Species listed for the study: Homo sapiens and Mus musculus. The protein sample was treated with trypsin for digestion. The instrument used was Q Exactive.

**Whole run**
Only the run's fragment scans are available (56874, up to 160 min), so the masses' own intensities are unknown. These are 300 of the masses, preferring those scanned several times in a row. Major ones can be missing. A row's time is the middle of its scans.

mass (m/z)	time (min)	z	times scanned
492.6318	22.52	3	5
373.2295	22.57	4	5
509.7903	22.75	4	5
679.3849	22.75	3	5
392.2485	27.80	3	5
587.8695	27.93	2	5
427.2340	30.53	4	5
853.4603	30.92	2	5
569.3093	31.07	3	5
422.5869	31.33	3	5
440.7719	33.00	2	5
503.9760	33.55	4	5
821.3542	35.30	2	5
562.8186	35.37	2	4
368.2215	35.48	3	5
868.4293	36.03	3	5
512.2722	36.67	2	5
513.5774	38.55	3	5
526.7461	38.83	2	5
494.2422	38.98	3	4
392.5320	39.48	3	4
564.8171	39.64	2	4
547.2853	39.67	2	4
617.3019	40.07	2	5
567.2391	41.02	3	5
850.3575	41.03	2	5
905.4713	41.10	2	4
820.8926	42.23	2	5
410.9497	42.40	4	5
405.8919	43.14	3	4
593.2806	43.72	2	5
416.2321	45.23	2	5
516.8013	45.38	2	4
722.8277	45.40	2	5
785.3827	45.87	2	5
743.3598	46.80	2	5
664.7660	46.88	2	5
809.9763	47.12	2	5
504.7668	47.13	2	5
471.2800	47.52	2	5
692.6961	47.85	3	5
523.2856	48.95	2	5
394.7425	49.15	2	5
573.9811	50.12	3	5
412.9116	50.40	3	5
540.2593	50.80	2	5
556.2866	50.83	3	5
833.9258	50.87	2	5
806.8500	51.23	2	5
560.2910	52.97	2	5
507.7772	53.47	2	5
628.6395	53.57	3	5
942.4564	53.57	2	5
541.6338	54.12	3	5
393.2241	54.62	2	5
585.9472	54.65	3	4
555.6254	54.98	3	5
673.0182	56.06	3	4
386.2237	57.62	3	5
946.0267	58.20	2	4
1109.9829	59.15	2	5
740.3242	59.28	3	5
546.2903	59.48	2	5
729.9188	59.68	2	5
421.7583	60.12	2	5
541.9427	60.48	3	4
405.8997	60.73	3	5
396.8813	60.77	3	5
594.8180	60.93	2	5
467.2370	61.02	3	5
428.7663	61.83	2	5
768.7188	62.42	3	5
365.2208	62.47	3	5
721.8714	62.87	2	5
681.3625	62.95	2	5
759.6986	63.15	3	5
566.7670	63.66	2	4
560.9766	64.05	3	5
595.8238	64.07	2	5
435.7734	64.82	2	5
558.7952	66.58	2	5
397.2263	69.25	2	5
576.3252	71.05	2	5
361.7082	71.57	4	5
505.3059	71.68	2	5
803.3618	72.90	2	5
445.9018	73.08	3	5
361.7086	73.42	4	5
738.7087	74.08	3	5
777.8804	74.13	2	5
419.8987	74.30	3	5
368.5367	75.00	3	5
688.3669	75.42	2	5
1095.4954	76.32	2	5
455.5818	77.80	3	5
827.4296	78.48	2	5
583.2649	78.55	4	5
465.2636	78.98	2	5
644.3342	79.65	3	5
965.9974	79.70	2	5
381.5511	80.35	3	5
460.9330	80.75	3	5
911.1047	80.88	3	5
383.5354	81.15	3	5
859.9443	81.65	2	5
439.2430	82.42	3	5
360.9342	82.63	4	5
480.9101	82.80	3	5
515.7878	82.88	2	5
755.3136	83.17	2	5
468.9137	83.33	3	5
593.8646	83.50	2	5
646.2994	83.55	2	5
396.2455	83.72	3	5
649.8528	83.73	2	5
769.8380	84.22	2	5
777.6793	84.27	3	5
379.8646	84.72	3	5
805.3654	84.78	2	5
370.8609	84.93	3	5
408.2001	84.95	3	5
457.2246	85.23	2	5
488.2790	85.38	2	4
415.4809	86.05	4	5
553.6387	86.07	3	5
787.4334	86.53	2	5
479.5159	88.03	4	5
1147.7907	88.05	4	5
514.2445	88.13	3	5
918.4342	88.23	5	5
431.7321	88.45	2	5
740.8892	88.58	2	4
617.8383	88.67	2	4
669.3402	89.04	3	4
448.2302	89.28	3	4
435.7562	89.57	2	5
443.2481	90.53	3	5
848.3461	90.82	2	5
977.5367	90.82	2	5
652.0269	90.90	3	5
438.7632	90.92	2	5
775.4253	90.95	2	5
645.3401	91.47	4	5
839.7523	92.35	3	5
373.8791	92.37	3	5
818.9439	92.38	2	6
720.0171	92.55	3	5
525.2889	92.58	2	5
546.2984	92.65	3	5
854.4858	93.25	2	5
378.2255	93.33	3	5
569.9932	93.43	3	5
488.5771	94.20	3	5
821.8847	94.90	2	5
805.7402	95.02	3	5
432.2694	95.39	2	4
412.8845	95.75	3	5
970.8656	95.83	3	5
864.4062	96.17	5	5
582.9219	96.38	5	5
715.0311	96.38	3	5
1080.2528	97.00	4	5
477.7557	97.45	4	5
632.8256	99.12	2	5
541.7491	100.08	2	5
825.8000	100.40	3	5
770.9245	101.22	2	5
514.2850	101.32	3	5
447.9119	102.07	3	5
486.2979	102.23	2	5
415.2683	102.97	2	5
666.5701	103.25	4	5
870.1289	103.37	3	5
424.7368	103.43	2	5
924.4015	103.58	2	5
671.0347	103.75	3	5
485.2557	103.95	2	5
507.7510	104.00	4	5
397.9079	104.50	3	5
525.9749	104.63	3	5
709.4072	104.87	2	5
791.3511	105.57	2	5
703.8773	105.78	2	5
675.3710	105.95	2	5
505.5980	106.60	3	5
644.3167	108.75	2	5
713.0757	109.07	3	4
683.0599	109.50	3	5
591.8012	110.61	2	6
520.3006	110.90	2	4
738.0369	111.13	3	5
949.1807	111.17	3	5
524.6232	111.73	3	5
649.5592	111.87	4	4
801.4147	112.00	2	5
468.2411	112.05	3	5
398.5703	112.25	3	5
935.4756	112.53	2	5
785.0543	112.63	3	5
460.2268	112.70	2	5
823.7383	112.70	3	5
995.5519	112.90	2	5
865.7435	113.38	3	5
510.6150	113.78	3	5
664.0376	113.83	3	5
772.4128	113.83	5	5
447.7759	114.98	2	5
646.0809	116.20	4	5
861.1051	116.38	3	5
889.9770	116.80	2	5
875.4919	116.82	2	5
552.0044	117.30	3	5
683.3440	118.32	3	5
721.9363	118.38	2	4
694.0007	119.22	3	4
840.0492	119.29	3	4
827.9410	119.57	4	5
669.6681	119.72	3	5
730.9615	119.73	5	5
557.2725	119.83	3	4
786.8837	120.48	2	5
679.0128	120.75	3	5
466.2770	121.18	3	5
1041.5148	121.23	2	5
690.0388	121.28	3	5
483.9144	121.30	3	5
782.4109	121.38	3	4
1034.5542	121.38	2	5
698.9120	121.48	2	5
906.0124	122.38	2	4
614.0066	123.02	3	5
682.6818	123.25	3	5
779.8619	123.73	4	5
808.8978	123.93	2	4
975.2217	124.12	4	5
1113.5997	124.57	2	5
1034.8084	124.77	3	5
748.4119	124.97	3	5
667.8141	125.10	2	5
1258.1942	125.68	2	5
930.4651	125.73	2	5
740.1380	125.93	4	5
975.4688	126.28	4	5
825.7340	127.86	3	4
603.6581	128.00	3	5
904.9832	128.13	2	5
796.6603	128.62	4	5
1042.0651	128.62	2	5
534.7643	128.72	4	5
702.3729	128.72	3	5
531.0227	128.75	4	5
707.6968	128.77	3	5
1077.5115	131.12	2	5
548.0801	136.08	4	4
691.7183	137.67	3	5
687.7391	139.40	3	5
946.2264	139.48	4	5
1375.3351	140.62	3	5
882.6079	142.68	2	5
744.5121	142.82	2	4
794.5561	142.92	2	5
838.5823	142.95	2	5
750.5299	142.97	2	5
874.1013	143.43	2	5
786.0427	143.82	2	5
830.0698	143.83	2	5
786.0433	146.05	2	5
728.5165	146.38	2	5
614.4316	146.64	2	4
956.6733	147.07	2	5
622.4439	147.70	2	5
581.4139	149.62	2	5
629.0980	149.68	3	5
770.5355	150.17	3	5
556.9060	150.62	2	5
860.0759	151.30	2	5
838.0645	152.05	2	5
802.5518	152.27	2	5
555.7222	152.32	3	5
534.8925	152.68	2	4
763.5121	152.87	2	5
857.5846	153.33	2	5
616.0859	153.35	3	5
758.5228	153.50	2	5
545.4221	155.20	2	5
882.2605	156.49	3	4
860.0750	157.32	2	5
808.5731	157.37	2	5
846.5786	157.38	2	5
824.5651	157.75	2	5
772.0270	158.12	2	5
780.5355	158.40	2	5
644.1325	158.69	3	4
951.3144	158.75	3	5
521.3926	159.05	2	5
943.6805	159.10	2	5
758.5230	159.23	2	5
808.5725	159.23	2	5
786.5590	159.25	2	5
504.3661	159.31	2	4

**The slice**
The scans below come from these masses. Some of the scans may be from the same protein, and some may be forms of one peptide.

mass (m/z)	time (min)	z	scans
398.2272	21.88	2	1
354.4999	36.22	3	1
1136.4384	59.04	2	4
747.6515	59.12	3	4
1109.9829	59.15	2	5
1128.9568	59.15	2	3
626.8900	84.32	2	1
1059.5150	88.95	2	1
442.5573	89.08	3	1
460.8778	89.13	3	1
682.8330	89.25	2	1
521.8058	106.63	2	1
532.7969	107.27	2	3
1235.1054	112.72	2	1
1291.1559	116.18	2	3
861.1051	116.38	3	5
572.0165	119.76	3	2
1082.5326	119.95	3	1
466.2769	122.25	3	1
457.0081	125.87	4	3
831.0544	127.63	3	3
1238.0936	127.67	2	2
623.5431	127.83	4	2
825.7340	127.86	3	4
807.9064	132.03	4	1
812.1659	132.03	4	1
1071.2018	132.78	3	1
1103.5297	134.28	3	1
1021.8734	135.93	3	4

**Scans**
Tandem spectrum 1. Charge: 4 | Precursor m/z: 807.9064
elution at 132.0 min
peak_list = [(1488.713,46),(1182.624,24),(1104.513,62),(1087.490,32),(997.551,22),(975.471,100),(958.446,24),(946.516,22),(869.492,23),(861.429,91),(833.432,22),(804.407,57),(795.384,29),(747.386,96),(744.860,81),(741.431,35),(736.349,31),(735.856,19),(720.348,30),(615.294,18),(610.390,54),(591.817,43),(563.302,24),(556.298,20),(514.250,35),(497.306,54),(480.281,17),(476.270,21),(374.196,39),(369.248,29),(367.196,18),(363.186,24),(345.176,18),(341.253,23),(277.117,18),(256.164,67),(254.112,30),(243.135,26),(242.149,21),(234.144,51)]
Identified fragments: y2 = 234.144; y3 = 363.186; y4 = 476.270; y5 = 563.302; y7 = 747.386; y7++ = 374.196; y8 = 804.407; y9 = 861.429; y10 = 975.471; y11 = 1104.513; y15 = 1488.713; y15++ = 744.860; y16++ = 795.384; b3 = 256.164; b4 = 369.248; b5 = 497.306; b6 = 610.390; b7 = 741.431; b8 = 869.492; b9 = 997.551; b11 = 1182.624; y3-H2O = 345.176; y10-NH3 = 958.446; y11-NH3 = 1087.490; y15-H2O++ = 735.856; y15-NH3++ = 736.349; b5-NH3 = 480.281; a4 = 341.253; internal LQ = 242.149; internal LE = 243.135; internal PSSLE = 514.250
Leading candidate: LAALQLMQQNASQLETPSSLENGGPSSLESK (prob. 0.99)
From: Clustered mitochondria protein homolog (CLUH, O75153)

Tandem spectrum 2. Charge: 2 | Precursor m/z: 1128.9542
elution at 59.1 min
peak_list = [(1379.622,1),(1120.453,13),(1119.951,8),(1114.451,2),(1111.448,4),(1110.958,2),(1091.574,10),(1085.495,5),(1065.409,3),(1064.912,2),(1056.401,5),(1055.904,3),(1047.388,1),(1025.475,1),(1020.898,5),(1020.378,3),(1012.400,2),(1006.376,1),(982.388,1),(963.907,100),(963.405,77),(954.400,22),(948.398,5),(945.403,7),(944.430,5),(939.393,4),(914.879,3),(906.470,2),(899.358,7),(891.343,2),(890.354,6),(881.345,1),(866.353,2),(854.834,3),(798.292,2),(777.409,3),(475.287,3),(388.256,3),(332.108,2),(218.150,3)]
Identified fragments: y2 = 218.150; y4 = 388.256; y5 = 475.287; y9 = 777.409; y15 = 1379.622; y18++ = 866.353; y19++ = 914.879; y20++ = 963.405; b3 = 332.108; y20-H2O++ = 954.400; y21-NH3++ = 1012.400; parent-H2O++ = 1119.951; parent-NH3++ = 1120.453; y20++ isotope = 963.907
Leading candidate: SEDPPGQEAGSEEEGSSASGLAK plus a calcium ion in place of two protons (+37.947 Da), site not determined (prob. 0.40)
From: Clustered mitochondria protein homolog (CLUH, O75153), if the peptide is right

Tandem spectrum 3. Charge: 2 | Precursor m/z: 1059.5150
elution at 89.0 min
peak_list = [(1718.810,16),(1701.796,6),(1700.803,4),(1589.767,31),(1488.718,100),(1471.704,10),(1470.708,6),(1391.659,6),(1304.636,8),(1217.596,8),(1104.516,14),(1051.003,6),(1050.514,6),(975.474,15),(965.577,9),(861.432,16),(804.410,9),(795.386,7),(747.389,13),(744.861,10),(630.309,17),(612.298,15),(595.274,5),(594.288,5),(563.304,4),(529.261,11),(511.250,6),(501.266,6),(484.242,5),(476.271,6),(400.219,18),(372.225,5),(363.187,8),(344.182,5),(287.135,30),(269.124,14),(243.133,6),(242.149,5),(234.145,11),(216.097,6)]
Compared with scan 1, this peptide measures about 1110.58 Da lighter. The peaks in common include that scan's y7, y8, y9, y10, y11, y15, y15++ and y16++.
Identified fragments: y2 = 234.145; y3 = 363.187; y4 = 476.271; y5 = 563.304; y7 = 747.389; y8 = 804.410; y9 = 861.432; y10 = 975.474; y11 = 1104.516; y12 = 1217.596; y13 = 1304.636; y14 = 1391.659; y15 = 1488.718; y15++ = 744.861; y16 = 1589.767; y16++ = 795.386; y17 = 1718.810; b3 = 287.135; b4 = 400.219; b5 = 529.261; b6 = 630.309; y15-H2O = 1470.708; y17-H2O = 1700.803; b3-H2O = 269.124; b5-H2O = 511.250; b6-H2O = 612.298; a4 = 372.225; a5 = 501.266; parent-H2O++ = 1050.514; parent-NH3++ = 1051.003; internal SQ = 216.097; internal QL = 242.149; internal LE = 243.133; internal LET = 344.182; y17-H2O isotope = 1701.796
Leading candidate: ASQLETPSSLENGGPSSLESK (prob. 0.99)
From: Clustered mitochondria protein homolog (CLUH, O75153)

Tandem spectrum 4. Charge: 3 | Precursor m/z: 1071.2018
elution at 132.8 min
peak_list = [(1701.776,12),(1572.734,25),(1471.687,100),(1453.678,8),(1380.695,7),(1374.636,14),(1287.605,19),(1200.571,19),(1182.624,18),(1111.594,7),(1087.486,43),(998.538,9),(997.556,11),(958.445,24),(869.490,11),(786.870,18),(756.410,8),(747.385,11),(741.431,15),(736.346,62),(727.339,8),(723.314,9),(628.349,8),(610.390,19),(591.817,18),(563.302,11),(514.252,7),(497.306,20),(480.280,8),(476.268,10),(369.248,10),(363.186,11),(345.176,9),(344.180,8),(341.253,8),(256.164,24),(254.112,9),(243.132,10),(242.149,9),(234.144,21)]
Relative to scan 1, this peptide measures about 17.01 Da lighter. Shared peaks include scan 1's b8, b9, b11, y2, y3, y4, y5 and y7. Moved by the same mass, divided by the ion's charge: that scan's y10 to 958.445, y11 to 1087.486, y15 to 1471.687, y15++ to 736.346, y16++ to 786.870.
Identified fragments: y2 = 234.144; y3 = 363.186; y4 = 476.268; y5 = 563.302; y7 = 747.385; y10 = 958.445; y11 = 1087.486; y12 = 1200.571; y13 = 1287.605; y14 = 1374.636; y15 = 1471.687; y15++ = 736.346; y16 = 1572.734; y16++ = 786.870; y17 = 1701.776; b3 = 256.164; b4 = 369.248; b5 = 497.306; b6 = 610.390; b7 = 741.431; b8 = 869.490; b9 = 997.556; b10 = 1111.594; b11 = 1182.624; y3-H2O = 345.176; y15-H2O = 1453.678; y15-H2O++ = 727.339; b5-NH3 = 480.280; b13-NH3 = 1380.695; a4 = 341.253; internal LQ = 242.149; internal LE = 243.132; internal LET = 344.180; internal PSSLE = 514.252
Leading candidate: LAALQLMQQNASQLETPSSLEN[Ammonia-loss]GGPSSLESK (prob. 0.70)
From: Clustered mitochondria protein homolog (CLUH, O75153), if the peptide is right

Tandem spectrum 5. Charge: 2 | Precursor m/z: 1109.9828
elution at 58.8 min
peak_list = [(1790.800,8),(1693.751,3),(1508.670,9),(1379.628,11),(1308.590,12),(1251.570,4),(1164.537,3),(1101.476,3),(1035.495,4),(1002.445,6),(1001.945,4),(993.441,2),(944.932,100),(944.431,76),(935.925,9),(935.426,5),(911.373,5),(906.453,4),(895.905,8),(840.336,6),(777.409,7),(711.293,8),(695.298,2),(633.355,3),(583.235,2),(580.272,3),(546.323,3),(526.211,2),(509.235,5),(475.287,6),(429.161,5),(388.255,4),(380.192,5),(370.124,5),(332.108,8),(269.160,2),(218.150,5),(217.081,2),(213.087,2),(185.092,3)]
Identified fragments: y2 = 218.150; y4 = 388.255; y5 = 475.287; y6 = 546.323; y7 = 633.355; y9 = 777.409; y10 = 906.453; y11 = 1035.495; y12 = 1164.537; y13 = 1251.570; y14 = 1308.590; y15 = 1379.628; y16 = 1508.670; y18 = 1693.751; y19 = 1790.800; y19++ = 895.905; y20++ = 944.431; y21++ = 1001.945; b2 = 217.081; b3 = 332.108; b4 = 429.161; b5 = 526.211; b6 = 583.235; b7 = 711.293; b8 = 840.336; b9 = 911.373; y20-H2O++ = 935.426; y20-NH3++ = 935.925; parent-NH3++ = 1101.476; internal DP-CO = 185.092; internal DP = 213.087; internal PPGQ = 380.192; internal PPGQE = 509.235; internal PPGQEA = 580.272; y20++ isotope = 944.932; y21++ isotope = 1002.445
Leading candidate: SEDPPGQEAGSEEEGSSASGLAK (prob. 0.99)
From: Clustered mitochondria protein homolog (CLUH, O75153)

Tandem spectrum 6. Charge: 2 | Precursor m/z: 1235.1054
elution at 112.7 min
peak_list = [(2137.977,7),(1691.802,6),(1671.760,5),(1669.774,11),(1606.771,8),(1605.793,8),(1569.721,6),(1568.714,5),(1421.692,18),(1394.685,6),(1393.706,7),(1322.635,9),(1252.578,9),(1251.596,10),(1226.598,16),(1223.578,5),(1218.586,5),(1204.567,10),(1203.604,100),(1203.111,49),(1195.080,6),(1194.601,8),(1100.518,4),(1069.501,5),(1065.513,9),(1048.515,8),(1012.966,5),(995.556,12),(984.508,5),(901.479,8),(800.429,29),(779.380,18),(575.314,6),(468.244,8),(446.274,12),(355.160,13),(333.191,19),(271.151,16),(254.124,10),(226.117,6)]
Identified fragments: y2 = 333.191; y3 = 446.274; y4 = 575.314; y6 = 800.429; y7 = 901.479; y8 = 1048.515; b2 = 271.151; b8 = 779.380; b11 = 1065.513; b12 = 1251.596; b13 = 1322.635; b14 = 1421.692; b15 = 1568.714; b16 = 1669.774; y8-CH4SO = 984.508; b2-NH3 = 254.124; a14 = 1393.706; parent-CH4SO++ = 1203.111; parent-NH3++ = 1226.598; internal PQ = 226.117; internal PQE = 355.160; internal PQEL = 468.244; parent-CH4SO++ isotope = 1203.604; b15 isotope = 1569.721
Leading candidate: NRPPGAADNTAWAVM[Oxidation]TPQELWK (prob. 0.99)
From: Clustered mitochondria protein homolog (CLUH, O75153)

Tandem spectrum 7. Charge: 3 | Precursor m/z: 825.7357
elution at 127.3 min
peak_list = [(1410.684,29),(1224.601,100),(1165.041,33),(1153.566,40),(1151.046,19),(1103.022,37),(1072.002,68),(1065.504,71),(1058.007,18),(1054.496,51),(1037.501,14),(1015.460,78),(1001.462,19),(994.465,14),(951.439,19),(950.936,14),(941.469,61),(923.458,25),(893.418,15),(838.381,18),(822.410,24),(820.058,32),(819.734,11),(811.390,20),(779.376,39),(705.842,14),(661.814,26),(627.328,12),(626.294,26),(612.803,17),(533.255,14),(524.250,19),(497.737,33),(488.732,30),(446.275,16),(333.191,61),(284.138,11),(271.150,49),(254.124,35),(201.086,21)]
Compared with scan 6, this peptide measures about 5.99 Da heavier. The peaks in common include that scan's b2, b8, b11, y2 and y3. Moved by the same mass: scan 6's y8 to 1054.496.
Identified fragments: y2 = 333.191; y3 = 446.275; y6 = 822.410; y7 = 923.458; y8 = 1054.496; y9 = 1153.566; y10 = 1224.601; y10++ = 612.803; y11 = 1410.684; y11++ = 705.842; y20++ = 1103.022; b2 = 271.150; b8 = 779.376; b9 = 893.418; b10 = 994.465; b10++ = 497.737; b11 = 1065.504; b11++ = 533.255; b12++ = 626.294; b13++ = 661.814; b19++ = 1015.460; b20++ = 1072.002; b21++ = 1165.041; b2-NH3 = 254.124; b10-H2O++ = 488.732; b11-H2O++ = 524.250; parent-H2O+++ = 819.734; parent-NH3+++ = 820.058
Leading candidate: NRPPGAADNTAWAVMTPQELWK and a sodium ion in place of a proton (+21.982 Da), position not fixed by the fragments (prob. 0.90)
From: Clustered mitochondria protein homolog (CLUH, O75153)

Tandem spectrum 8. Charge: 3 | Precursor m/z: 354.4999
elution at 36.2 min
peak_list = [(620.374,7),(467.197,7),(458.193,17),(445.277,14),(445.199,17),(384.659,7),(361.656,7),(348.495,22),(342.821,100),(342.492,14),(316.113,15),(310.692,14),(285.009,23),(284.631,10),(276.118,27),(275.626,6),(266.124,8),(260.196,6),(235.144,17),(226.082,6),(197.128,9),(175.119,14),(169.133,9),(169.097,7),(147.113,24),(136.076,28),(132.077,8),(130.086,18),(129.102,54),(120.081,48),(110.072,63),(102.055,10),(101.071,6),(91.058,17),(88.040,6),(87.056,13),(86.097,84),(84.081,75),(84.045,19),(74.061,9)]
Identified fragments: no ion series assigned
Leading candidate: no reliable match

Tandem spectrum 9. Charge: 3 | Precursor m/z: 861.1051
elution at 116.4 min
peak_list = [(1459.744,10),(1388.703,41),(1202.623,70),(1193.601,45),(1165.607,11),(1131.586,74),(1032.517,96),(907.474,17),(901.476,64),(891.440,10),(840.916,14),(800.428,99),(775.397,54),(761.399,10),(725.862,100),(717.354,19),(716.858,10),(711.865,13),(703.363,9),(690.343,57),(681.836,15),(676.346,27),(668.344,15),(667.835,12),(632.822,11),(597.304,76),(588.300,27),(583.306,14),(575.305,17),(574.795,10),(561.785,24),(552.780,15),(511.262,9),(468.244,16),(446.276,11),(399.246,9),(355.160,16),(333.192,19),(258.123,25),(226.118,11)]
Relative to scan 6, the neutral mass is about 112.10 Da heavier. Recurring here: scan 6's y2, y3, y6 and y7.
Identified fragments: y2 = 333.192; y3 = 446.276; y6 = 800.428; y7 = 901.476; y8 = 1032.517; y9 = 1131.586; y10 = 1202.623; y11 = 1388.703; y12 = 1459.744; b3 = 399.246; b9 = 907.474; b10++ = 511.262; b11++ = 561.785; b12 = 1193.601; b12++ = 597.304; b13++ = 690.343; b14++ = 725.862; b15++ = 775.397; b16++ = 840.916; b17++ = 891.440; b2-NH3 = 226.118; b11-H2O++ = 552.780; b12-H2O++ = 588.300; b13-NH3++ = 681.836; b14-H2O++ = 716.858; b14-NH3++ = 717.354; a12 = 1165.607; internal AW = 258.123; internal PQE = 355.160; internal PQEL = 468.244
Leading candidate: KNRPPGAADNTAWAVMTPQELWK (prob. 0.99)
From: Clustered mitochondria protein homolog (CLUH, O75153)

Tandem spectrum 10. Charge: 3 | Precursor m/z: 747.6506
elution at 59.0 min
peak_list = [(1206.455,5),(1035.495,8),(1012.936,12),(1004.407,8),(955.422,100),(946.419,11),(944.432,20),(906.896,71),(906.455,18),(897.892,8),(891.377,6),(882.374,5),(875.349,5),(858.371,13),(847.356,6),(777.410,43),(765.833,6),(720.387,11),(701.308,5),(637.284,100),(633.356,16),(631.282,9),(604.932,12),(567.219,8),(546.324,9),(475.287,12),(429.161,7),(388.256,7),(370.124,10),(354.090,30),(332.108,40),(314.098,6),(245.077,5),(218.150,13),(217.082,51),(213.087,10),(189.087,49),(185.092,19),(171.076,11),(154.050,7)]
Relative to scan 5, this peptide measures about 21.98 Da heavier. Recurring here: that scan's y2, y4, y5, y6, y7, y9, y10 and y11. Shifted by that mass, divided by the ion's charge: scan 5's y19++ to 906.896, y20++ to 955.422, y21++ to 1012.936.
Identified fragments: y2 = 218.150; y4 = 388.256; y5 = 475.287; y6 = 546.324; y7 = 633.356; y8 = 720.387; y9 = 777.410; y10 = 906.455; y11 = 1035.495; y13++ = 637.284; y15++ = 701.308; y16++ = 765.833; y18++ = 858.371; y19++ = 906.896; y20++ = 955.422; y21++ = 1012.936; b2 = 217.082; b3 = 332.108; b4 = 429.161; b12 = 1206.455; y19-H2O++ = 897.892; y20-H2O++ = 946.419; b3-H2O = 314.098; a2 = 189.087; internal DP-CO = 185.092; internal DP = 213.087; internal ED = 245.077
Leading candidate: SEDPPGQEAGSEEEGSSASGLAK plus a sodium ion in place of a proton (+21.982 Da), site not determined (prob. 0.90)
From: Clustered mitochondria protein homolog (CLUH, O75153)

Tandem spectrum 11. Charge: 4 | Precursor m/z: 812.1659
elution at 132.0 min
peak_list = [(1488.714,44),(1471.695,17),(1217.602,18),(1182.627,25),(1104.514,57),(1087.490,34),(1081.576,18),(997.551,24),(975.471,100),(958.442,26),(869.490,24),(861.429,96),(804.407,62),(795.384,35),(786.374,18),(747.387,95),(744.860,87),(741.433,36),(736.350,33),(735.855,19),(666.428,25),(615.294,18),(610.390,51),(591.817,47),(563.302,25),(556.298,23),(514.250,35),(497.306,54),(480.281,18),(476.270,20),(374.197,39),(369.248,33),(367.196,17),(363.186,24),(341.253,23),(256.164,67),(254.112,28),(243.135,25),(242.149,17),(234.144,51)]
Identified fragments: y2 = 234.144; y3 = 363.186; y4 = 476.270; y5 = 563.302; y7 = 747.387; y7++ = 374.197; y8 = 804.407; y9 = 861.429; y10 = 975.471; y11 = 1104.514; y12 = 1217.602; y15 = 1488.714; y15++ = 744.860; y16++ = 795.384; b3 = 256.164; b4 = 369.248; b5 = 497.306; b6 = 610.390; y10-NH3 = 958.442; y11-NH3 = 1087.490; y15-NH3 = 1471.695; y15-H2O++ = 735.855; y15-NH3++ = 736.350; y16-H2O++ = 786.374; b5-NH3 = 480.281; a4 = 341.253; internal LQ = 242.149; internal LE = 243.135; internal PSSLE = 514.250
Leading candidate: LAALQLM[Oxidation]QQNASQLETPSSLENGGPSSLESK isolated at M+1 (prob. 0.70); alternatively LAALQLMQQNASQLETP[Oxidation]SSLENGGPSSLESK isolated at M+1 (prob. 0.10); alternatively LAALQLM[Oxidation]QQN[Deamidated]ASQLETPSSLENGGPSSLESK (prob. 0.05)
From: Clustered mitochondria protein homolog (CLUH, O75153)

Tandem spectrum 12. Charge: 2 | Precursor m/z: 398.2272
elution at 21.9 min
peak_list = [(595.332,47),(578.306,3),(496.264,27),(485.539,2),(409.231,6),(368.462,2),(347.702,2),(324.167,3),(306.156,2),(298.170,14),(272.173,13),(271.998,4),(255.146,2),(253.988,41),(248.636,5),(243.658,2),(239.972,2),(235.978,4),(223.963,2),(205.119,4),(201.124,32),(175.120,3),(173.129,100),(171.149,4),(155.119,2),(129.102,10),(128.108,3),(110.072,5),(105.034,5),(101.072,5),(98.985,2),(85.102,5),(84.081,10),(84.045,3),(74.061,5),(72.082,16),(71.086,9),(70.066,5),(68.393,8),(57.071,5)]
Identified fragments: y1 = 175.120; y2 = 272.173; y3 = 409.231; y4 = 496.264; y4++ = 248.636; y5 = 595.332; y5++ = 298.170; y6++ = 347.702; b2 = 201.124; y2-NH3 = 255.146; y5-NH3 = 578.306; a1 = 74.061; a2 = 173.129; internal VSH-H2O = 306.156; internal VSH = 324.167; imm. P = 70.066; imm. V = 72.082; imm. H = 110.072
Leading candidate: TVVSHPR (prob. 0.99)
From: Clustered mitochondria protein homolog (CLUH, O75153)

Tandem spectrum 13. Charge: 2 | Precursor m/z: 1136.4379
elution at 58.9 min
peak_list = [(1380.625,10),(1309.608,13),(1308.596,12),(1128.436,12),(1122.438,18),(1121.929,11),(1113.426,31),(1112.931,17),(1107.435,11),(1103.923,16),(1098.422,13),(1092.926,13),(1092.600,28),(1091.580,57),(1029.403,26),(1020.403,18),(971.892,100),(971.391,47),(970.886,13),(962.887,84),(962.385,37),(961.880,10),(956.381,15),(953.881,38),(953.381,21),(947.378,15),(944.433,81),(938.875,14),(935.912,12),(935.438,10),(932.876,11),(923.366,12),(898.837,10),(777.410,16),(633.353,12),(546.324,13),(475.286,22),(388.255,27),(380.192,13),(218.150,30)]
Identified fragments: y2 = 218.150; y4 = 388.255; y5 = 475.286; y6 = 546.324; y7 = 633.353; y9 = 777.410; y14 = 1308.596; y20++ = 970.886; y22++ = 1092.926; y20-H2O++ = 961.880; internal PPGQ = 380.192; y14 isotope = 1309.608
Leading candidate: SEDPPGQEAGSEEEGSSASGLAK plus an iron(III) ion in place of three protons (+52.911 Da), site not determined (prob. 0.40)
From: Clustered mitochondria protein homolog (CLUH, O75153), if the peptide is right

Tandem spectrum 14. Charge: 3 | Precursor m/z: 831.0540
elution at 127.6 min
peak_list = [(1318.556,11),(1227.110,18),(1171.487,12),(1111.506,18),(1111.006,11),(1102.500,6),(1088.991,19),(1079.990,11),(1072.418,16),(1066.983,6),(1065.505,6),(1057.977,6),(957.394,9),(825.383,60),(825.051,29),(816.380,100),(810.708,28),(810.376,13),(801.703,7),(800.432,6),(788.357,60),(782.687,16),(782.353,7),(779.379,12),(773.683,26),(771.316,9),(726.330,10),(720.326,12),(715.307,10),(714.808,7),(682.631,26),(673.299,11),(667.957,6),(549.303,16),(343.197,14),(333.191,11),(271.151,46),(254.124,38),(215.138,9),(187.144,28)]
Identified fragments: no ion series assigned
Leading candidate: unassigned

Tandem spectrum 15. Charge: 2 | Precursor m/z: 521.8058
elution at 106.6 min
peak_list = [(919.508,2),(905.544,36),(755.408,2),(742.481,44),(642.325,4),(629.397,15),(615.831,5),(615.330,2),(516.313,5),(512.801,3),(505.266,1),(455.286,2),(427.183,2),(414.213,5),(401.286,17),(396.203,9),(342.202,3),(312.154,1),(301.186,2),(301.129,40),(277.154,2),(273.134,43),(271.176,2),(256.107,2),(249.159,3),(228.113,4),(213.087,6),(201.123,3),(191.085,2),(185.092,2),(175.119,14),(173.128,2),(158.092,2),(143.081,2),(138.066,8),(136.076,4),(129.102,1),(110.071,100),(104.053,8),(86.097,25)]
Identified fragments: y1 = 175.119; y3 = 401.286; y4 = 516.313; y5 = 629.397; y6 = 742.481; y7 = 905.544; b2 = 301.129; b3 = 414.213; b5 = 642.325; b6 = 755.408; y1-NH3 = 158.092; y2-NH3 = 271.176; b3-H2O = 396.203; a2 = 273.134; parent-H2O++ = 512.801; internal YI-CO = 249.159; internal YI = 277.154; internal ILD = 342.202; internal ILDL = 455.286; internal YILD = 505.266; imm. L/I = 86.097; imm. H = 110.071; imm. Y = 136.076
Leading candidate: HYILDLLR (prob. 0.99)
From: Clustered mitochondria protein homolog (CLUH, O75153)

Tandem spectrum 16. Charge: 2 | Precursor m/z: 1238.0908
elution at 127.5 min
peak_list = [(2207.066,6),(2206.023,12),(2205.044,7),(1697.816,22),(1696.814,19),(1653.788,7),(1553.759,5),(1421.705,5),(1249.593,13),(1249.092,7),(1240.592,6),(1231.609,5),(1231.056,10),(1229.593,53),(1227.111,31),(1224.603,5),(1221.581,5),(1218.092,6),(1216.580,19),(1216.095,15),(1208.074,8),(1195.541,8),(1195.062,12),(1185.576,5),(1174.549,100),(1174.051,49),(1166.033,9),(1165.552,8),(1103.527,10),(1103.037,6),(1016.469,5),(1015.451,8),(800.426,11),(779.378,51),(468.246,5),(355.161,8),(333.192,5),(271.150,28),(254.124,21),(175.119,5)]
Identified fragments: y2 = 333.192; y10 = 1224.603; y14 = 1696.814; y20 = 2205.044; y20++ = 1103.037; b2 = 271.150; b8 = 779.378; b14 = 1421.705; b16 = 1653.788; b19++ = 1015.451; b2-NH3 = 254.124; parent-NH3++ = 1229.593; y14 isotope = 1697.816
Leading candidate: NRPPGAADNTAWAVMTPQELWK plus a sodium ion in place of a proton (+21.982 Da), site not determined (prob. 0.40)
From: Clustered mitochondria protein homolog (CLUH, O75153), if the peptide is right

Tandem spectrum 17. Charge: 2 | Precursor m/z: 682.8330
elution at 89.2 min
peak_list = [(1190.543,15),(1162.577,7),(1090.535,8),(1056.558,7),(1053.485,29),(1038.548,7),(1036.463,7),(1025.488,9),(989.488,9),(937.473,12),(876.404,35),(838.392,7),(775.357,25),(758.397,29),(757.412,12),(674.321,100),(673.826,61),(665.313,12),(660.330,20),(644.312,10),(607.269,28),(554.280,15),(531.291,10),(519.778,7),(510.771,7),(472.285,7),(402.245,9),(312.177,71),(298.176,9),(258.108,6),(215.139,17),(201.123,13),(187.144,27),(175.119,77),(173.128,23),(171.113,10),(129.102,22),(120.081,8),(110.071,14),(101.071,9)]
Identified fragments: no ion series assigned
Leading candidate: unassigned

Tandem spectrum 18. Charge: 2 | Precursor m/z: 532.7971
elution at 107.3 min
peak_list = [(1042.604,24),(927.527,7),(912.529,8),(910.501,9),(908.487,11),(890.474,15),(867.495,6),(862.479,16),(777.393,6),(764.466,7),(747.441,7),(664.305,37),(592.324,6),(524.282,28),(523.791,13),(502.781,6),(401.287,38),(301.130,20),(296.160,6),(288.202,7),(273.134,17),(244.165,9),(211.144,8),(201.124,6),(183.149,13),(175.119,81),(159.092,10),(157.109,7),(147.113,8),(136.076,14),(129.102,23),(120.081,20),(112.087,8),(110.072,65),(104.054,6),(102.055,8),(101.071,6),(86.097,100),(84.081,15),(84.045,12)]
Relative to scan 15, the neutral mass is about 21.98 Da heavier. Recurring here: scan 15's b2, y1 and y3. Shifted by that mass: that scan's b5 to 664.305, b6 to 777.393, y6 to 764.466, y7 to 927.527.
Identified fragments: y1 = 175.119; y2 = 288.202; y3 = 401.287; y6 = 764.466; y7 = 927.527; b2 = 301.130; b5 = 664.305; b6 = 777.393; b7 = 890.474; y1-H2O = 157.109; y6-NH3 = 747.441; y7-NH3 = 910.501; a2 = 273.134; a7 = 862.479; parent-H2O++ = 523.791; parent-NH3++ = 524.282; imm. L/I = 86.097; imm. H = 110.072; imm. R-NH3 = 112.087; imm. Y = 136.076
Leading candidate: HYILDLLR and a sodium ion in place of a proton (+21.982 Da), position not fixed by the fragments (prob. 0.90)
From: Clustered mitochondria protein homolog (CLUH, O75153)

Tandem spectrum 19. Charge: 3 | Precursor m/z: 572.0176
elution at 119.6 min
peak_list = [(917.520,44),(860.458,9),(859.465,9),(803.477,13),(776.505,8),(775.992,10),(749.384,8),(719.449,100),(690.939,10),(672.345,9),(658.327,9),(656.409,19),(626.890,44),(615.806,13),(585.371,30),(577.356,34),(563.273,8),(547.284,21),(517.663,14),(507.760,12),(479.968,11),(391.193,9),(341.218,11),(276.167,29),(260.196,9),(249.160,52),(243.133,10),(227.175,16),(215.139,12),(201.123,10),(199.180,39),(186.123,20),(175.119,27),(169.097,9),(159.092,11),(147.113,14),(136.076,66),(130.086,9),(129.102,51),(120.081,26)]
Identified fragments: y1 = 175.119; y10++ = 577.356; y11++ = 626.890; y12++ = 690.939; y13++ = 719.449; y13+++ = 479.968; y14++ = 775.992; y14+++ = 517.663; b6-H2O = 656.409; a2 = 249.160; internal PA = 169.097; internal GK = 186.123; internal LE-CO = 215.139; internal LE = 243.133; imm. Y = 136.076
Leading candidate: YLGKVLELVLRSPAR (prob. 0.99)
From: Clustered mitochondria protein homolog (CLUH, O75153)

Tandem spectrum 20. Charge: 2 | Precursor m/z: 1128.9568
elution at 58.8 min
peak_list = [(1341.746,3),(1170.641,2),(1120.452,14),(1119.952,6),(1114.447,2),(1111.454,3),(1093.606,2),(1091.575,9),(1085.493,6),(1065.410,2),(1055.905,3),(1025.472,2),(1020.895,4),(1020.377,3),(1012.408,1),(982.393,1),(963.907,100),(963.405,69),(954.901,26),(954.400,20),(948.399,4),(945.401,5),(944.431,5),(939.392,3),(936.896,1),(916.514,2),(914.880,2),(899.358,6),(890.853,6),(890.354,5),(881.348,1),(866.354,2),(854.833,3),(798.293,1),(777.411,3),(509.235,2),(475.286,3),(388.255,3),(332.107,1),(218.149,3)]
Identified fragments: y2 = 218.149; y4 = 388.255; y5 = 475.286; y9 = 777.411; y18++ = 866.354; y19++ = 914.880; y20++ = 963.405; b3 = 332.107; y20-H2O++ = 954.400; y20-NH3++ = 954.901; y21-NH3++ = 1012.408; parent-H2O++ = 1119.952; parent-NH3++ = 1120.452; y20++ isotope = 963.907
Leading candidate: SEDPPGQEAGSEEEGSSASGLAK, carrying a calcium ion in place of two protons (+37.947 Da) at an undetermined site (prob. 0.40)
From: Clustered mitochondria protein homolog (CLUH, O75153), if the peptide is right

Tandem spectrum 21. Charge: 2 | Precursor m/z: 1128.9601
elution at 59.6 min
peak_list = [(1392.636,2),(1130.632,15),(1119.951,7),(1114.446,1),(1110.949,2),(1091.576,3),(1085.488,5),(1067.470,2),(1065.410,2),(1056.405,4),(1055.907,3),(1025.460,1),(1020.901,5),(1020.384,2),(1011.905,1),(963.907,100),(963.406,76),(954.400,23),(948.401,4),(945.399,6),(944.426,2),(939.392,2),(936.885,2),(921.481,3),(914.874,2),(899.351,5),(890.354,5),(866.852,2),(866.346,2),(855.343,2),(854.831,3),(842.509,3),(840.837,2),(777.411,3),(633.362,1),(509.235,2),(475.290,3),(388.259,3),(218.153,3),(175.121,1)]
Identified fragments: y2 = 218.153; y4 = 388.259; y5 = 475.290; y7 = 633.362; y9 = 777.411; y18++ = 866.346; y19++ = 914.874; y20++ = 963.406; y20-H2O++ = 954.400; y21-H2O++ = 1011.905; parent-H2O++ = 1119.951; y18++ isotope = 866.852; y20++ isotope = 963.907
Leading candidate: SEDPPGQEAGSEEEGSSASGLAK and a potassium ion in place of a proton (+37.956 Da), position not fixed by the fragments (prob. 0.40)
From: Clustered mitochondria protein homolog (CLUH, O75153), if the peptide is right

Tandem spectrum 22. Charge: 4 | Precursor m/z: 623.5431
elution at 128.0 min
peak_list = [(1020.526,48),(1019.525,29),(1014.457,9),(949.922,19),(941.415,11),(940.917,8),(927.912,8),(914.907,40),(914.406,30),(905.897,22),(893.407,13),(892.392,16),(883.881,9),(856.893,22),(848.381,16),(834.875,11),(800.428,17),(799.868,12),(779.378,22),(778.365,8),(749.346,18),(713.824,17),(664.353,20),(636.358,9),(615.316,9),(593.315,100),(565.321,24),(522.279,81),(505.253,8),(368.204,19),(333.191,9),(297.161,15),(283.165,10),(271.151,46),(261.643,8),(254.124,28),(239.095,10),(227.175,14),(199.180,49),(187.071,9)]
Identified fragments: y2 = 333.191; y11++ = 713.824; y12++ = 749.346; y13++ = 799.868; y14++ = 856.893; y15++ = 914.406; y16++ = 949.922; b2 = 271.151; b3 = 368.204; b5 = 522.279; b5++ = 261.643; b6 = 593.315; b6++ = 297.161; b7 = 664.353; b8 = 779.378; y14-NH3++ = 848.381; y15-NH3++ = 905.897; y16-H2O++ = 940.917; y16-NH3++ = 941.415; b2-NH3 = 254.124; b5-NH3 = 505.253; a6 = 565.321; a7 = 636.358; internal AD = 187.071; y15++ isotope = 914.907
Leading candidate: NRPPGAADNTAWAVMTPQELWK and a calcium ion in place of two protons (+37.947 Da), position not fixed by the fragments (prob. 0.40)
From: Clustered mitochondria protein homolog (CLUH, O75153), if the peptide is right

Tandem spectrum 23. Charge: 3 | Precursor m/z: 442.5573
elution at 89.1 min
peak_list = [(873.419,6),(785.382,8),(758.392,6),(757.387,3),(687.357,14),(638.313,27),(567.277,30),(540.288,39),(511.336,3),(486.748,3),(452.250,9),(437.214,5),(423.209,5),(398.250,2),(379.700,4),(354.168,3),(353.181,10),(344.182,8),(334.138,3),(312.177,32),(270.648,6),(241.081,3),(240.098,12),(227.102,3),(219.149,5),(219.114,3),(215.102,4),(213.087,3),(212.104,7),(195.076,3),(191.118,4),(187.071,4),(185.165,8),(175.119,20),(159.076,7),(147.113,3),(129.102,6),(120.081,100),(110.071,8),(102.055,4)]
Identified fragments: y1 = 175.119; y2 = 312.177; y4 = 540.288; y4++ = 270.648; y5 = 687.357; y5++ = 344.182; y6 = 758.392; y6++ = 379.700; y7 = 873.419; y7++ = 437.214; y8++ = 486.748; b2 = 241.081; b3 = 354.168; y3-H2O = 423.209; a2 = 213.087; internal DA-CO = 159.076; internal DA = 187.071; internal AF-CO = 191.118; internal VD = 215.102; internal AF = 219.114; internal DAF = 334.138; imm. E = 102.055; imm. H = 110.071; imm. F = 120.081
Leading candidate: [Gln->pyro-Glu]-QELVDAFVEHR (prob. 0.90)
From: Clustered mitochondria protein homolog (CLUH, O75153)

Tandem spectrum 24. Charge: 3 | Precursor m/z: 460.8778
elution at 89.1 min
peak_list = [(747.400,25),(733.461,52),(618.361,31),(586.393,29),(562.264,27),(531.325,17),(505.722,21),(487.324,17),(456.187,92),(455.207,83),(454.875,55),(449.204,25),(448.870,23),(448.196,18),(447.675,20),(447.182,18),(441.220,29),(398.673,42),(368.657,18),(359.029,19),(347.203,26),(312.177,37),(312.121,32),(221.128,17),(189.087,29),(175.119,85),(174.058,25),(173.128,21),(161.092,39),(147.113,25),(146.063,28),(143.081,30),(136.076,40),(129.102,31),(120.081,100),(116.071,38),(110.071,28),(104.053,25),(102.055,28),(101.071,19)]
Identified fragments: y1 = 175.119; y2 = 312.177; y3 = 441.220; y7++ = 456.187; y8++ = 505.722; y9++ = 562.264; y7-H2O++ = 447.182; y7-NH3++ = 447.675; a1 = 101.071; parent-H2O+++ = 454.875; parent-NH3+++ = 455.207; imm. E = 102.055; imm. H = 110.071; imm. F = 120.081
Leading candidate: QELVDAFVEHR and a calcium ion in place of two protons (+37.947 Da), position not fixed by the fragments (prob. 0.90)
From: Clustered mitochondria protein homolog (CLUH, O75153)

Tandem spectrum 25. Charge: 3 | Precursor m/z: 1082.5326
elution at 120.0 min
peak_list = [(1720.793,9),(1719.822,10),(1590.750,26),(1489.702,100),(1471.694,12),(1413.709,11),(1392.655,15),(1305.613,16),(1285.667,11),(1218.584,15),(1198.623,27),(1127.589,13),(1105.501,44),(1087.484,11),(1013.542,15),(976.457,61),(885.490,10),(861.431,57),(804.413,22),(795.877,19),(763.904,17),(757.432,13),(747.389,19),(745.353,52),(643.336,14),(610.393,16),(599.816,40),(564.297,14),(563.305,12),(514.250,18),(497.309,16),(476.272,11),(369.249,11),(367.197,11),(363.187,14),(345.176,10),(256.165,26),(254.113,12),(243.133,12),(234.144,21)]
Relative to scan 1, this peptide measures about 16.98 Da heavier. Recurring here: scan 1's b6, y2, y3, y4, y5, y7, y8 and y9.
Identified fragments: y2 = 234.144; y3 = 363.187; y4 = 476.272; y5 = 563.305; y7 = 747.389; y8 = 804.413; y9 = 861.431; y10 = 976.457; y11 = 1105.501; y12 = 1218.584; y13 = 1305.613; y14 = 1392.655; y15 = 1489.702; y15++ = 745.353; y16 = 1590.750; y16++ = 795.877; b3 = 256.165; b4 = 369.249; b5 = 497.309; b6 = 610.393; b7 = 757.432; b8 = 885.490; b9 = 1013.542; b10 = 1127.589; b11 = 1198.623; b12 = 1285.667; b13 = 1413.709; y3-H2O = 345.176; y11-H2O = 1087.484; y15-H2O = 1471.694; internal LE = 243.133; internal PSSLE = 514.250
Leading candidate: LAALQLM[Oxidation]QQNASQLETPSSLEN[Deamidated]GGPSSLESK (prob. 0.99)
From: Clustered mitochondria protein homolog (CLUH, O75153)

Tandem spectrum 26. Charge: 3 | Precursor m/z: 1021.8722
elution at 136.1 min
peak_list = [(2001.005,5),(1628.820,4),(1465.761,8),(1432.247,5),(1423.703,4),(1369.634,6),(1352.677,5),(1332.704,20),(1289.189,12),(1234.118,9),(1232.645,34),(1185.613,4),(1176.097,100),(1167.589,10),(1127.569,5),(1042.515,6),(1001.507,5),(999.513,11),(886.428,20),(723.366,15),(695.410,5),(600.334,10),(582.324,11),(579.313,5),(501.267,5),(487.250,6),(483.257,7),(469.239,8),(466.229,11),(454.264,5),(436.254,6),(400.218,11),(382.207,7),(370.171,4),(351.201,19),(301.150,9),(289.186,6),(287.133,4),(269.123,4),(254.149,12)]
Identified fragments: y3 = 351.201; y4 = 466.229; y5 = 579.313; y7 = 723.366; y8 = 886.428; y9 = 999.513; y11 = 1185.613; y18++ = 1042.515; y20++ = 1127.569; y21++ = 1176.097; y22++ = 1232.645; y23++ = 1289.189; y24++ = 1332.704; y26++ = 1432.247; b4 = 400.218; b5 = 487.250; b6 = 600.334; b3-H2O = 254.149; b4-H2O = 382.207; b5-H2O = 469.239; b6-H2O = 582.324; b7-H2O = 695.410; internal AQS-H2O = 269.123; internal AQS = 287.133; internal TAQ = 301.150
Leading candidate: VTAQSIIPGILERDQEQSVIYGSIDFGK (prob. 0.99)
From: Clustered mitochondria protein homolog (CLUH, O75153)

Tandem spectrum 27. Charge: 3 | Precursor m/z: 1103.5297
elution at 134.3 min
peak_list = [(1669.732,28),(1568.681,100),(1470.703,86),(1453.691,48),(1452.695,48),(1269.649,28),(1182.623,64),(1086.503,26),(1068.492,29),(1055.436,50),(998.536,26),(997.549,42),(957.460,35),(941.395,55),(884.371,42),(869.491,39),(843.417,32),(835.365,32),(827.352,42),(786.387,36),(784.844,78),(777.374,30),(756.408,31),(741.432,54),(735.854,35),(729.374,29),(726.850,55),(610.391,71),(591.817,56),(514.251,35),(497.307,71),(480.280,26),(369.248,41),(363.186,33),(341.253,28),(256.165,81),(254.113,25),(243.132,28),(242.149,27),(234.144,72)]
Against scan 1, the neutral mass is about 79.97 Da heavier. Recurring here: that scan's b5, b6, b7, b8, b9, b11, y2 and y3. Moved by the same mass: scan 1's y7 to 827.352, y8 to 884.371, y9 to 941.395, y10 to 1055.436, y15 to 1568.681.
Identified fragments: y2 = 234.144; y3 = 363.186; y7 = 827.352; y8 = 884.371; y9 = 941.395; y10 = 1055.436; y15 = 1568.681; y15++ = 784.844; y16 = 1669.732; y16++ = 835.365; b3 = 256.165; b4 = 369.248; b5 = 497.307; b6 = 610.391; b7 = 741.432; b8 = 869.491; b9 = 997.549; b11 = 1182.623; b12 = 1269.649; y7-H3PO4 = 729.374; y9-H3PO4 = 843.417; y10-H3PO4 = 957.460; y11-H3PO4 = 1086.503; y15-H3PO4 = 1470.703; y15-H3PO4++ = 735.854; b5-NH3 = 480.280; a4 = 341.253; internal LQ = 242.149; internal LE = 243.132; internal PSSLE = 514.251
Leading candidate: LAALQLMQQNASQLETPSSLENGGPSS[Phospho]LESK (prob. 0.70); alternatively LAALQLMQQNASQLETPSSLENGGPS[Phospho]SLESK (prob. 0.30)
The doubt is over which residue is modified.
From: Clustered mitochondria protein homolog (CLUH, O75153)

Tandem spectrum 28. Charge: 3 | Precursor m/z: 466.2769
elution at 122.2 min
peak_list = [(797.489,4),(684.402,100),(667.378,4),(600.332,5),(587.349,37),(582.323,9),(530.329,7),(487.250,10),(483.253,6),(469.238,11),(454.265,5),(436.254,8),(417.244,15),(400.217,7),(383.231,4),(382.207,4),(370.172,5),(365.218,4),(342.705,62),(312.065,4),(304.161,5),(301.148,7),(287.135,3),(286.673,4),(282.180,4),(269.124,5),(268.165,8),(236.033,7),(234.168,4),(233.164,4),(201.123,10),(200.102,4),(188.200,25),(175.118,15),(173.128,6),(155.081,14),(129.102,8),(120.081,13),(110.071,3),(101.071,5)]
Against scan 26, the neutral mass is about 1666.79 Da lighter. Shared peaks include scan 26's b4, b5 and b6. Shifted by that mass, divided by the ion's charge: scan 26's y21++ to 342.705 (y6++ here).
Identified fragments: y1 = 175.118; y2 = 304.161; y3 = 417.244; y4 = 530.329; y5 = 587.349; y6 = 684.402; y6++ = 342.705; y7 = 797.489; b2 = 201.123; b4 = 400.217; b5 = 487.250; b6 = 600.332; y2-NH3 = 287.135; y6-NH3 = 667.378; b4-H2O = 382.207; b5-H2O = 469.238; b6-H2O = 582.323; a2 = 173.128; internal PG = 155.081; internal AQ = 200.102; internal IPG = 268.165; internal TAQ = 301.148; imm. Q = 101.071
Leading candidate: VTAQSIIPGILER (prob. 0.99)
From: Clustered mitochondria protein homolog (CLUH, O75153)

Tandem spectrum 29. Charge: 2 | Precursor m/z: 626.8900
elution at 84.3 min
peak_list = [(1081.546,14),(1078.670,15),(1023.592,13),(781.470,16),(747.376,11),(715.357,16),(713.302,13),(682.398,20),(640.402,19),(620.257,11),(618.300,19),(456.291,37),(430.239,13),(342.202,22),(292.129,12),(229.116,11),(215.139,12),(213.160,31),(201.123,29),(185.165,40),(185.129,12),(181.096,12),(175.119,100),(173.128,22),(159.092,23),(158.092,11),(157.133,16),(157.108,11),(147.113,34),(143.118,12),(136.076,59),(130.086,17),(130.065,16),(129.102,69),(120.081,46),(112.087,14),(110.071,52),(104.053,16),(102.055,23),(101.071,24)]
Identified fragments: y1 = 175.119; y4 = 430.239; y8++ = 456.291; b2 = 213.160; b3 = 342.202; b10 = 1078.670; y1-H2O = 157.108; y1-NH3 = 158.092; y6-NH3 = 682.398; y7-NH3 = 781.470; y9-NH3 = 1023.592; a2 = 185.165; imm. E = 102.055; imm. R-NH3 = 112.087
Leading candidate: VLELVLRSPAR (prob. 0.90)
From: Clustered mitochondria protein homolog (CLUH, O75153)

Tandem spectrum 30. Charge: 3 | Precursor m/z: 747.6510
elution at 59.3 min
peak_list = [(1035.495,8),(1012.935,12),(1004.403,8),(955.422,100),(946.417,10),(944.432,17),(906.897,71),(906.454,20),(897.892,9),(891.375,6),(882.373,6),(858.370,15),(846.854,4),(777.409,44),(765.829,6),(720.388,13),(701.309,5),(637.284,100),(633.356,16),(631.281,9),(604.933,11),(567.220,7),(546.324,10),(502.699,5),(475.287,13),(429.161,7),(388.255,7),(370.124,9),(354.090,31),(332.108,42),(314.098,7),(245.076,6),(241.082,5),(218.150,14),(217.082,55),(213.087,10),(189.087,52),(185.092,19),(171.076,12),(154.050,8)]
Identified fragments: no ion series assigned
Leading candidate: unassigned

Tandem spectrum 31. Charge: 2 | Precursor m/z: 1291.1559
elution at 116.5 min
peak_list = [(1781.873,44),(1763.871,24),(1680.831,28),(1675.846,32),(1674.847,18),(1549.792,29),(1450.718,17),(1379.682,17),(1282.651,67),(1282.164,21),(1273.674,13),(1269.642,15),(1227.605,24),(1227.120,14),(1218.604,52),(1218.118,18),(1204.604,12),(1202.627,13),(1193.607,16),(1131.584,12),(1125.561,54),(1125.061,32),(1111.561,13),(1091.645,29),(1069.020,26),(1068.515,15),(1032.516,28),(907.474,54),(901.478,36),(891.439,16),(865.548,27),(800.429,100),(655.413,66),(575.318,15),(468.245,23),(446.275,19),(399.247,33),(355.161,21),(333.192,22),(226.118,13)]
Same neutral mass as scan 9, at another charge and at about the same time. The peaks in common include that scan's b17++, y2, y3, y6, y7, y8, y9 and y10.
Identified fragments: y2 = 333.192; y3 = 446.275; y4 = 575.318; y6 = 800.429; y7 = 901.478; y8 = 1032.516; y9 = 1131.584; y10 = 1202.627; y14 = 1674.847; y22++ = 1227.120; b3 = 399.247; b9 = 907.474; b12 = 1193.607; b13 = 1379.682; b14 = 1450.718; b15 = 1549.792; b16 = 1680.831; b17 = 1781.873; b17++ = 891.439; b20++ = 1068.515; b21++ = 1125.061; y22-NH3++ = 1218.604; b2-NH3 = 226.118; b17-H2O = 1763.871; parent-H2O++ = 1282.164; parent-NH3++ = 1282.651; internal PQE = 355.161; internal PQEL = 468.245; b20++ isotope = 1069.020; b21++ isotope = 1125.561; y14 isotope = 1675.846
Leading candidate: KNRPPGAADNTAWAVMTPQELWK (prob. 0.99)
From: Clustered mitochondria protein homolog (CLUH, O75153)

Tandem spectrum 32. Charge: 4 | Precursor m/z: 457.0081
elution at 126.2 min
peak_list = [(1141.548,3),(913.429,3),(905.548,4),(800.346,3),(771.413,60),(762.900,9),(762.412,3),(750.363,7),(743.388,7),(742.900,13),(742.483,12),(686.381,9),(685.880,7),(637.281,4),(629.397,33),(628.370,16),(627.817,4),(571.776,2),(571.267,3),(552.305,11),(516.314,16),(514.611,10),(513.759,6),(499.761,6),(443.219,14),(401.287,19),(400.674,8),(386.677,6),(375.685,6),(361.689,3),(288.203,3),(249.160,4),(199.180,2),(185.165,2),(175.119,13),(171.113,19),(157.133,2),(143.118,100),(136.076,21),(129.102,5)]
Compared with scan 15, the neutral mass is about 782.41 Da heavier. Recurring here: scan 15's y1, y3, y4, y5, y6 and y7.
Identified fragments: y1 = 175.119; y2 = 288.203; y3 = 401.287; y4 = 516.314; y5 = 629.397; y6 = 742.483; y7 = 905.548; y10++ = 628.370; y11++ = 685.880; y12++ = 742.900; y13++ = 771.413; y13+++ = 514.611; y14+++ = 552.305; b2 = 171.113; y13-H2O++ = 762.412; y13-NH3++ = 762.900; a2 = 143.118; imm. Y = 136.076; y11++ isotope = 686.381
Leading candidate: GIIGNDGRHYILDLLR (prob. 0.99)
From: Clustered mitochondria protein homolog (CLUH, O75153)

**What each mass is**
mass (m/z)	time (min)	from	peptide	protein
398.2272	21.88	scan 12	TVVSHPR	CLUH
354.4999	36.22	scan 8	unknown	-
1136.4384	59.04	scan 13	SEDPPGQEAGSEEEGSSASGLAK with an iron(III) ion in place of three protons (+52.911 Da); the site is not settled (only a guess)	CLUH, if the peptide is right
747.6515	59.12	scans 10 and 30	SEDPPGQEAGSEEEGSSASGLAK plus a sodium ion in place of a proton (+21.982 Da), site not determined	CLUH
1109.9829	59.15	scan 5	SEDPPGQEAGSEEEGSSASGLAK	CLUH
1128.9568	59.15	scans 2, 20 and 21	SEDPPGQEAGSEEEGSSASGLAK and a calcium ion in place of two protons (+37.947 Da), position not fixed by the fragments (only a guess)	CLUH, if the peptide is right
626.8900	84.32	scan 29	VLELVLRSPAR	CLUH
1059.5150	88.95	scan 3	ASQLETPSSLENGGPSSLESK	CLUH
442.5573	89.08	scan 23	[Gln->pyro-Glu]-QELVDAFVEHR	CLUH
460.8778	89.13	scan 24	QELVDAFVEHR, carrying a calcium ion in place of two protons (+37.947 Da) at an undetermined site	CLUH
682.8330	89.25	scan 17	unknown	-
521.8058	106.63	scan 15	HYILDLLR	CLUH
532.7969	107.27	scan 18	HYILDLLR plus a sodium ion in place of a proton (+21.982 Da), site not determined	CLUH
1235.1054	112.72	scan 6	NRPPGAADNTAWAVM[Oxidation]TPQELWK	CLUH
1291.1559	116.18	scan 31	KNRPPGAADNTAWAVMTPQELWK	CLUH
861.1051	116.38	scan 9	KNRPPGAADNTAWAVMTPQELWK	CLUH
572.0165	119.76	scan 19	YLGKVLELVLRSPAR	CLUH
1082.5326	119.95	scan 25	LAALQLM[Oxidation]QQNASQLETPSSLEN[Deamidated]GGPSSLESK	CLUH
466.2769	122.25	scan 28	VTAQSIIPGILER	CLUH
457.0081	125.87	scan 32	GIIGNDGRHYILDLLR	CLUH
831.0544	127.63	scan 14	unknown	-
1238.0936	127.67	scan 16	NRPPGAADNTAWAVMTPQELWK plus a sodium ion in place of a proton (+21.982 Da), site not determined (only a guess)	CLUH, if the peptide is right
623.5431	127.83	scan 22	NRPPGAADNTAWAVMTPQELWK, carrying a calcium ion in place of two protons (+37.947 Da) at an undetermined site (only a guess)	CLUH, if the peptide is right
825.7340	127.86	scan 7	NRPPGAADNTAWAVMTPQELWK, carrying a sodium ion in place of a proton (+21.982 Da) at an undetermined site	CLUH
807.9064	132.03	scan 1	LAALQLMQQNASQLETPSSLENGGPSSLESK	CLUH
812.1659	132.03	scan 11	LAALQLM[Oxidation]QQNASQLETPSSLENGGPSSLESK isolated at M+1 (modification uncertain)	CLUH
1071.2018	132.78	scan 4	LAALQLMQQNASQLETPSSLEN[Ammonia-loss]GGPSSLESK (uncertain)	CLUH, if the peptide is right
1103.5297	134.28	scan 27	LAALQLMQQNASQLETPSSLENGGPSS[Phospho]LESK (site uncertain)	CLUH
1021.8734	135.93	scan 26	VTAQSIIPGILERDQEQSVIYGSIDFGK	CLUH

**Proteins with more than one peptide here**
- Scans 1, 3, 5, 6, 7, 9, 10, 11, 12, 15, 18, 19, 23, 24, 25, 26, 27, 28, 29, 31 and 32: 13 peptides of Clustered mitochondria protein homolog (CLUH, O75153). These scans cover residues 482-516, 553-568, 606-616, 623-676, 788-802 and 874-896 of its 1309 residues. Scans 2, 4, 13, 16, 20, 21 and 22 may belong here too.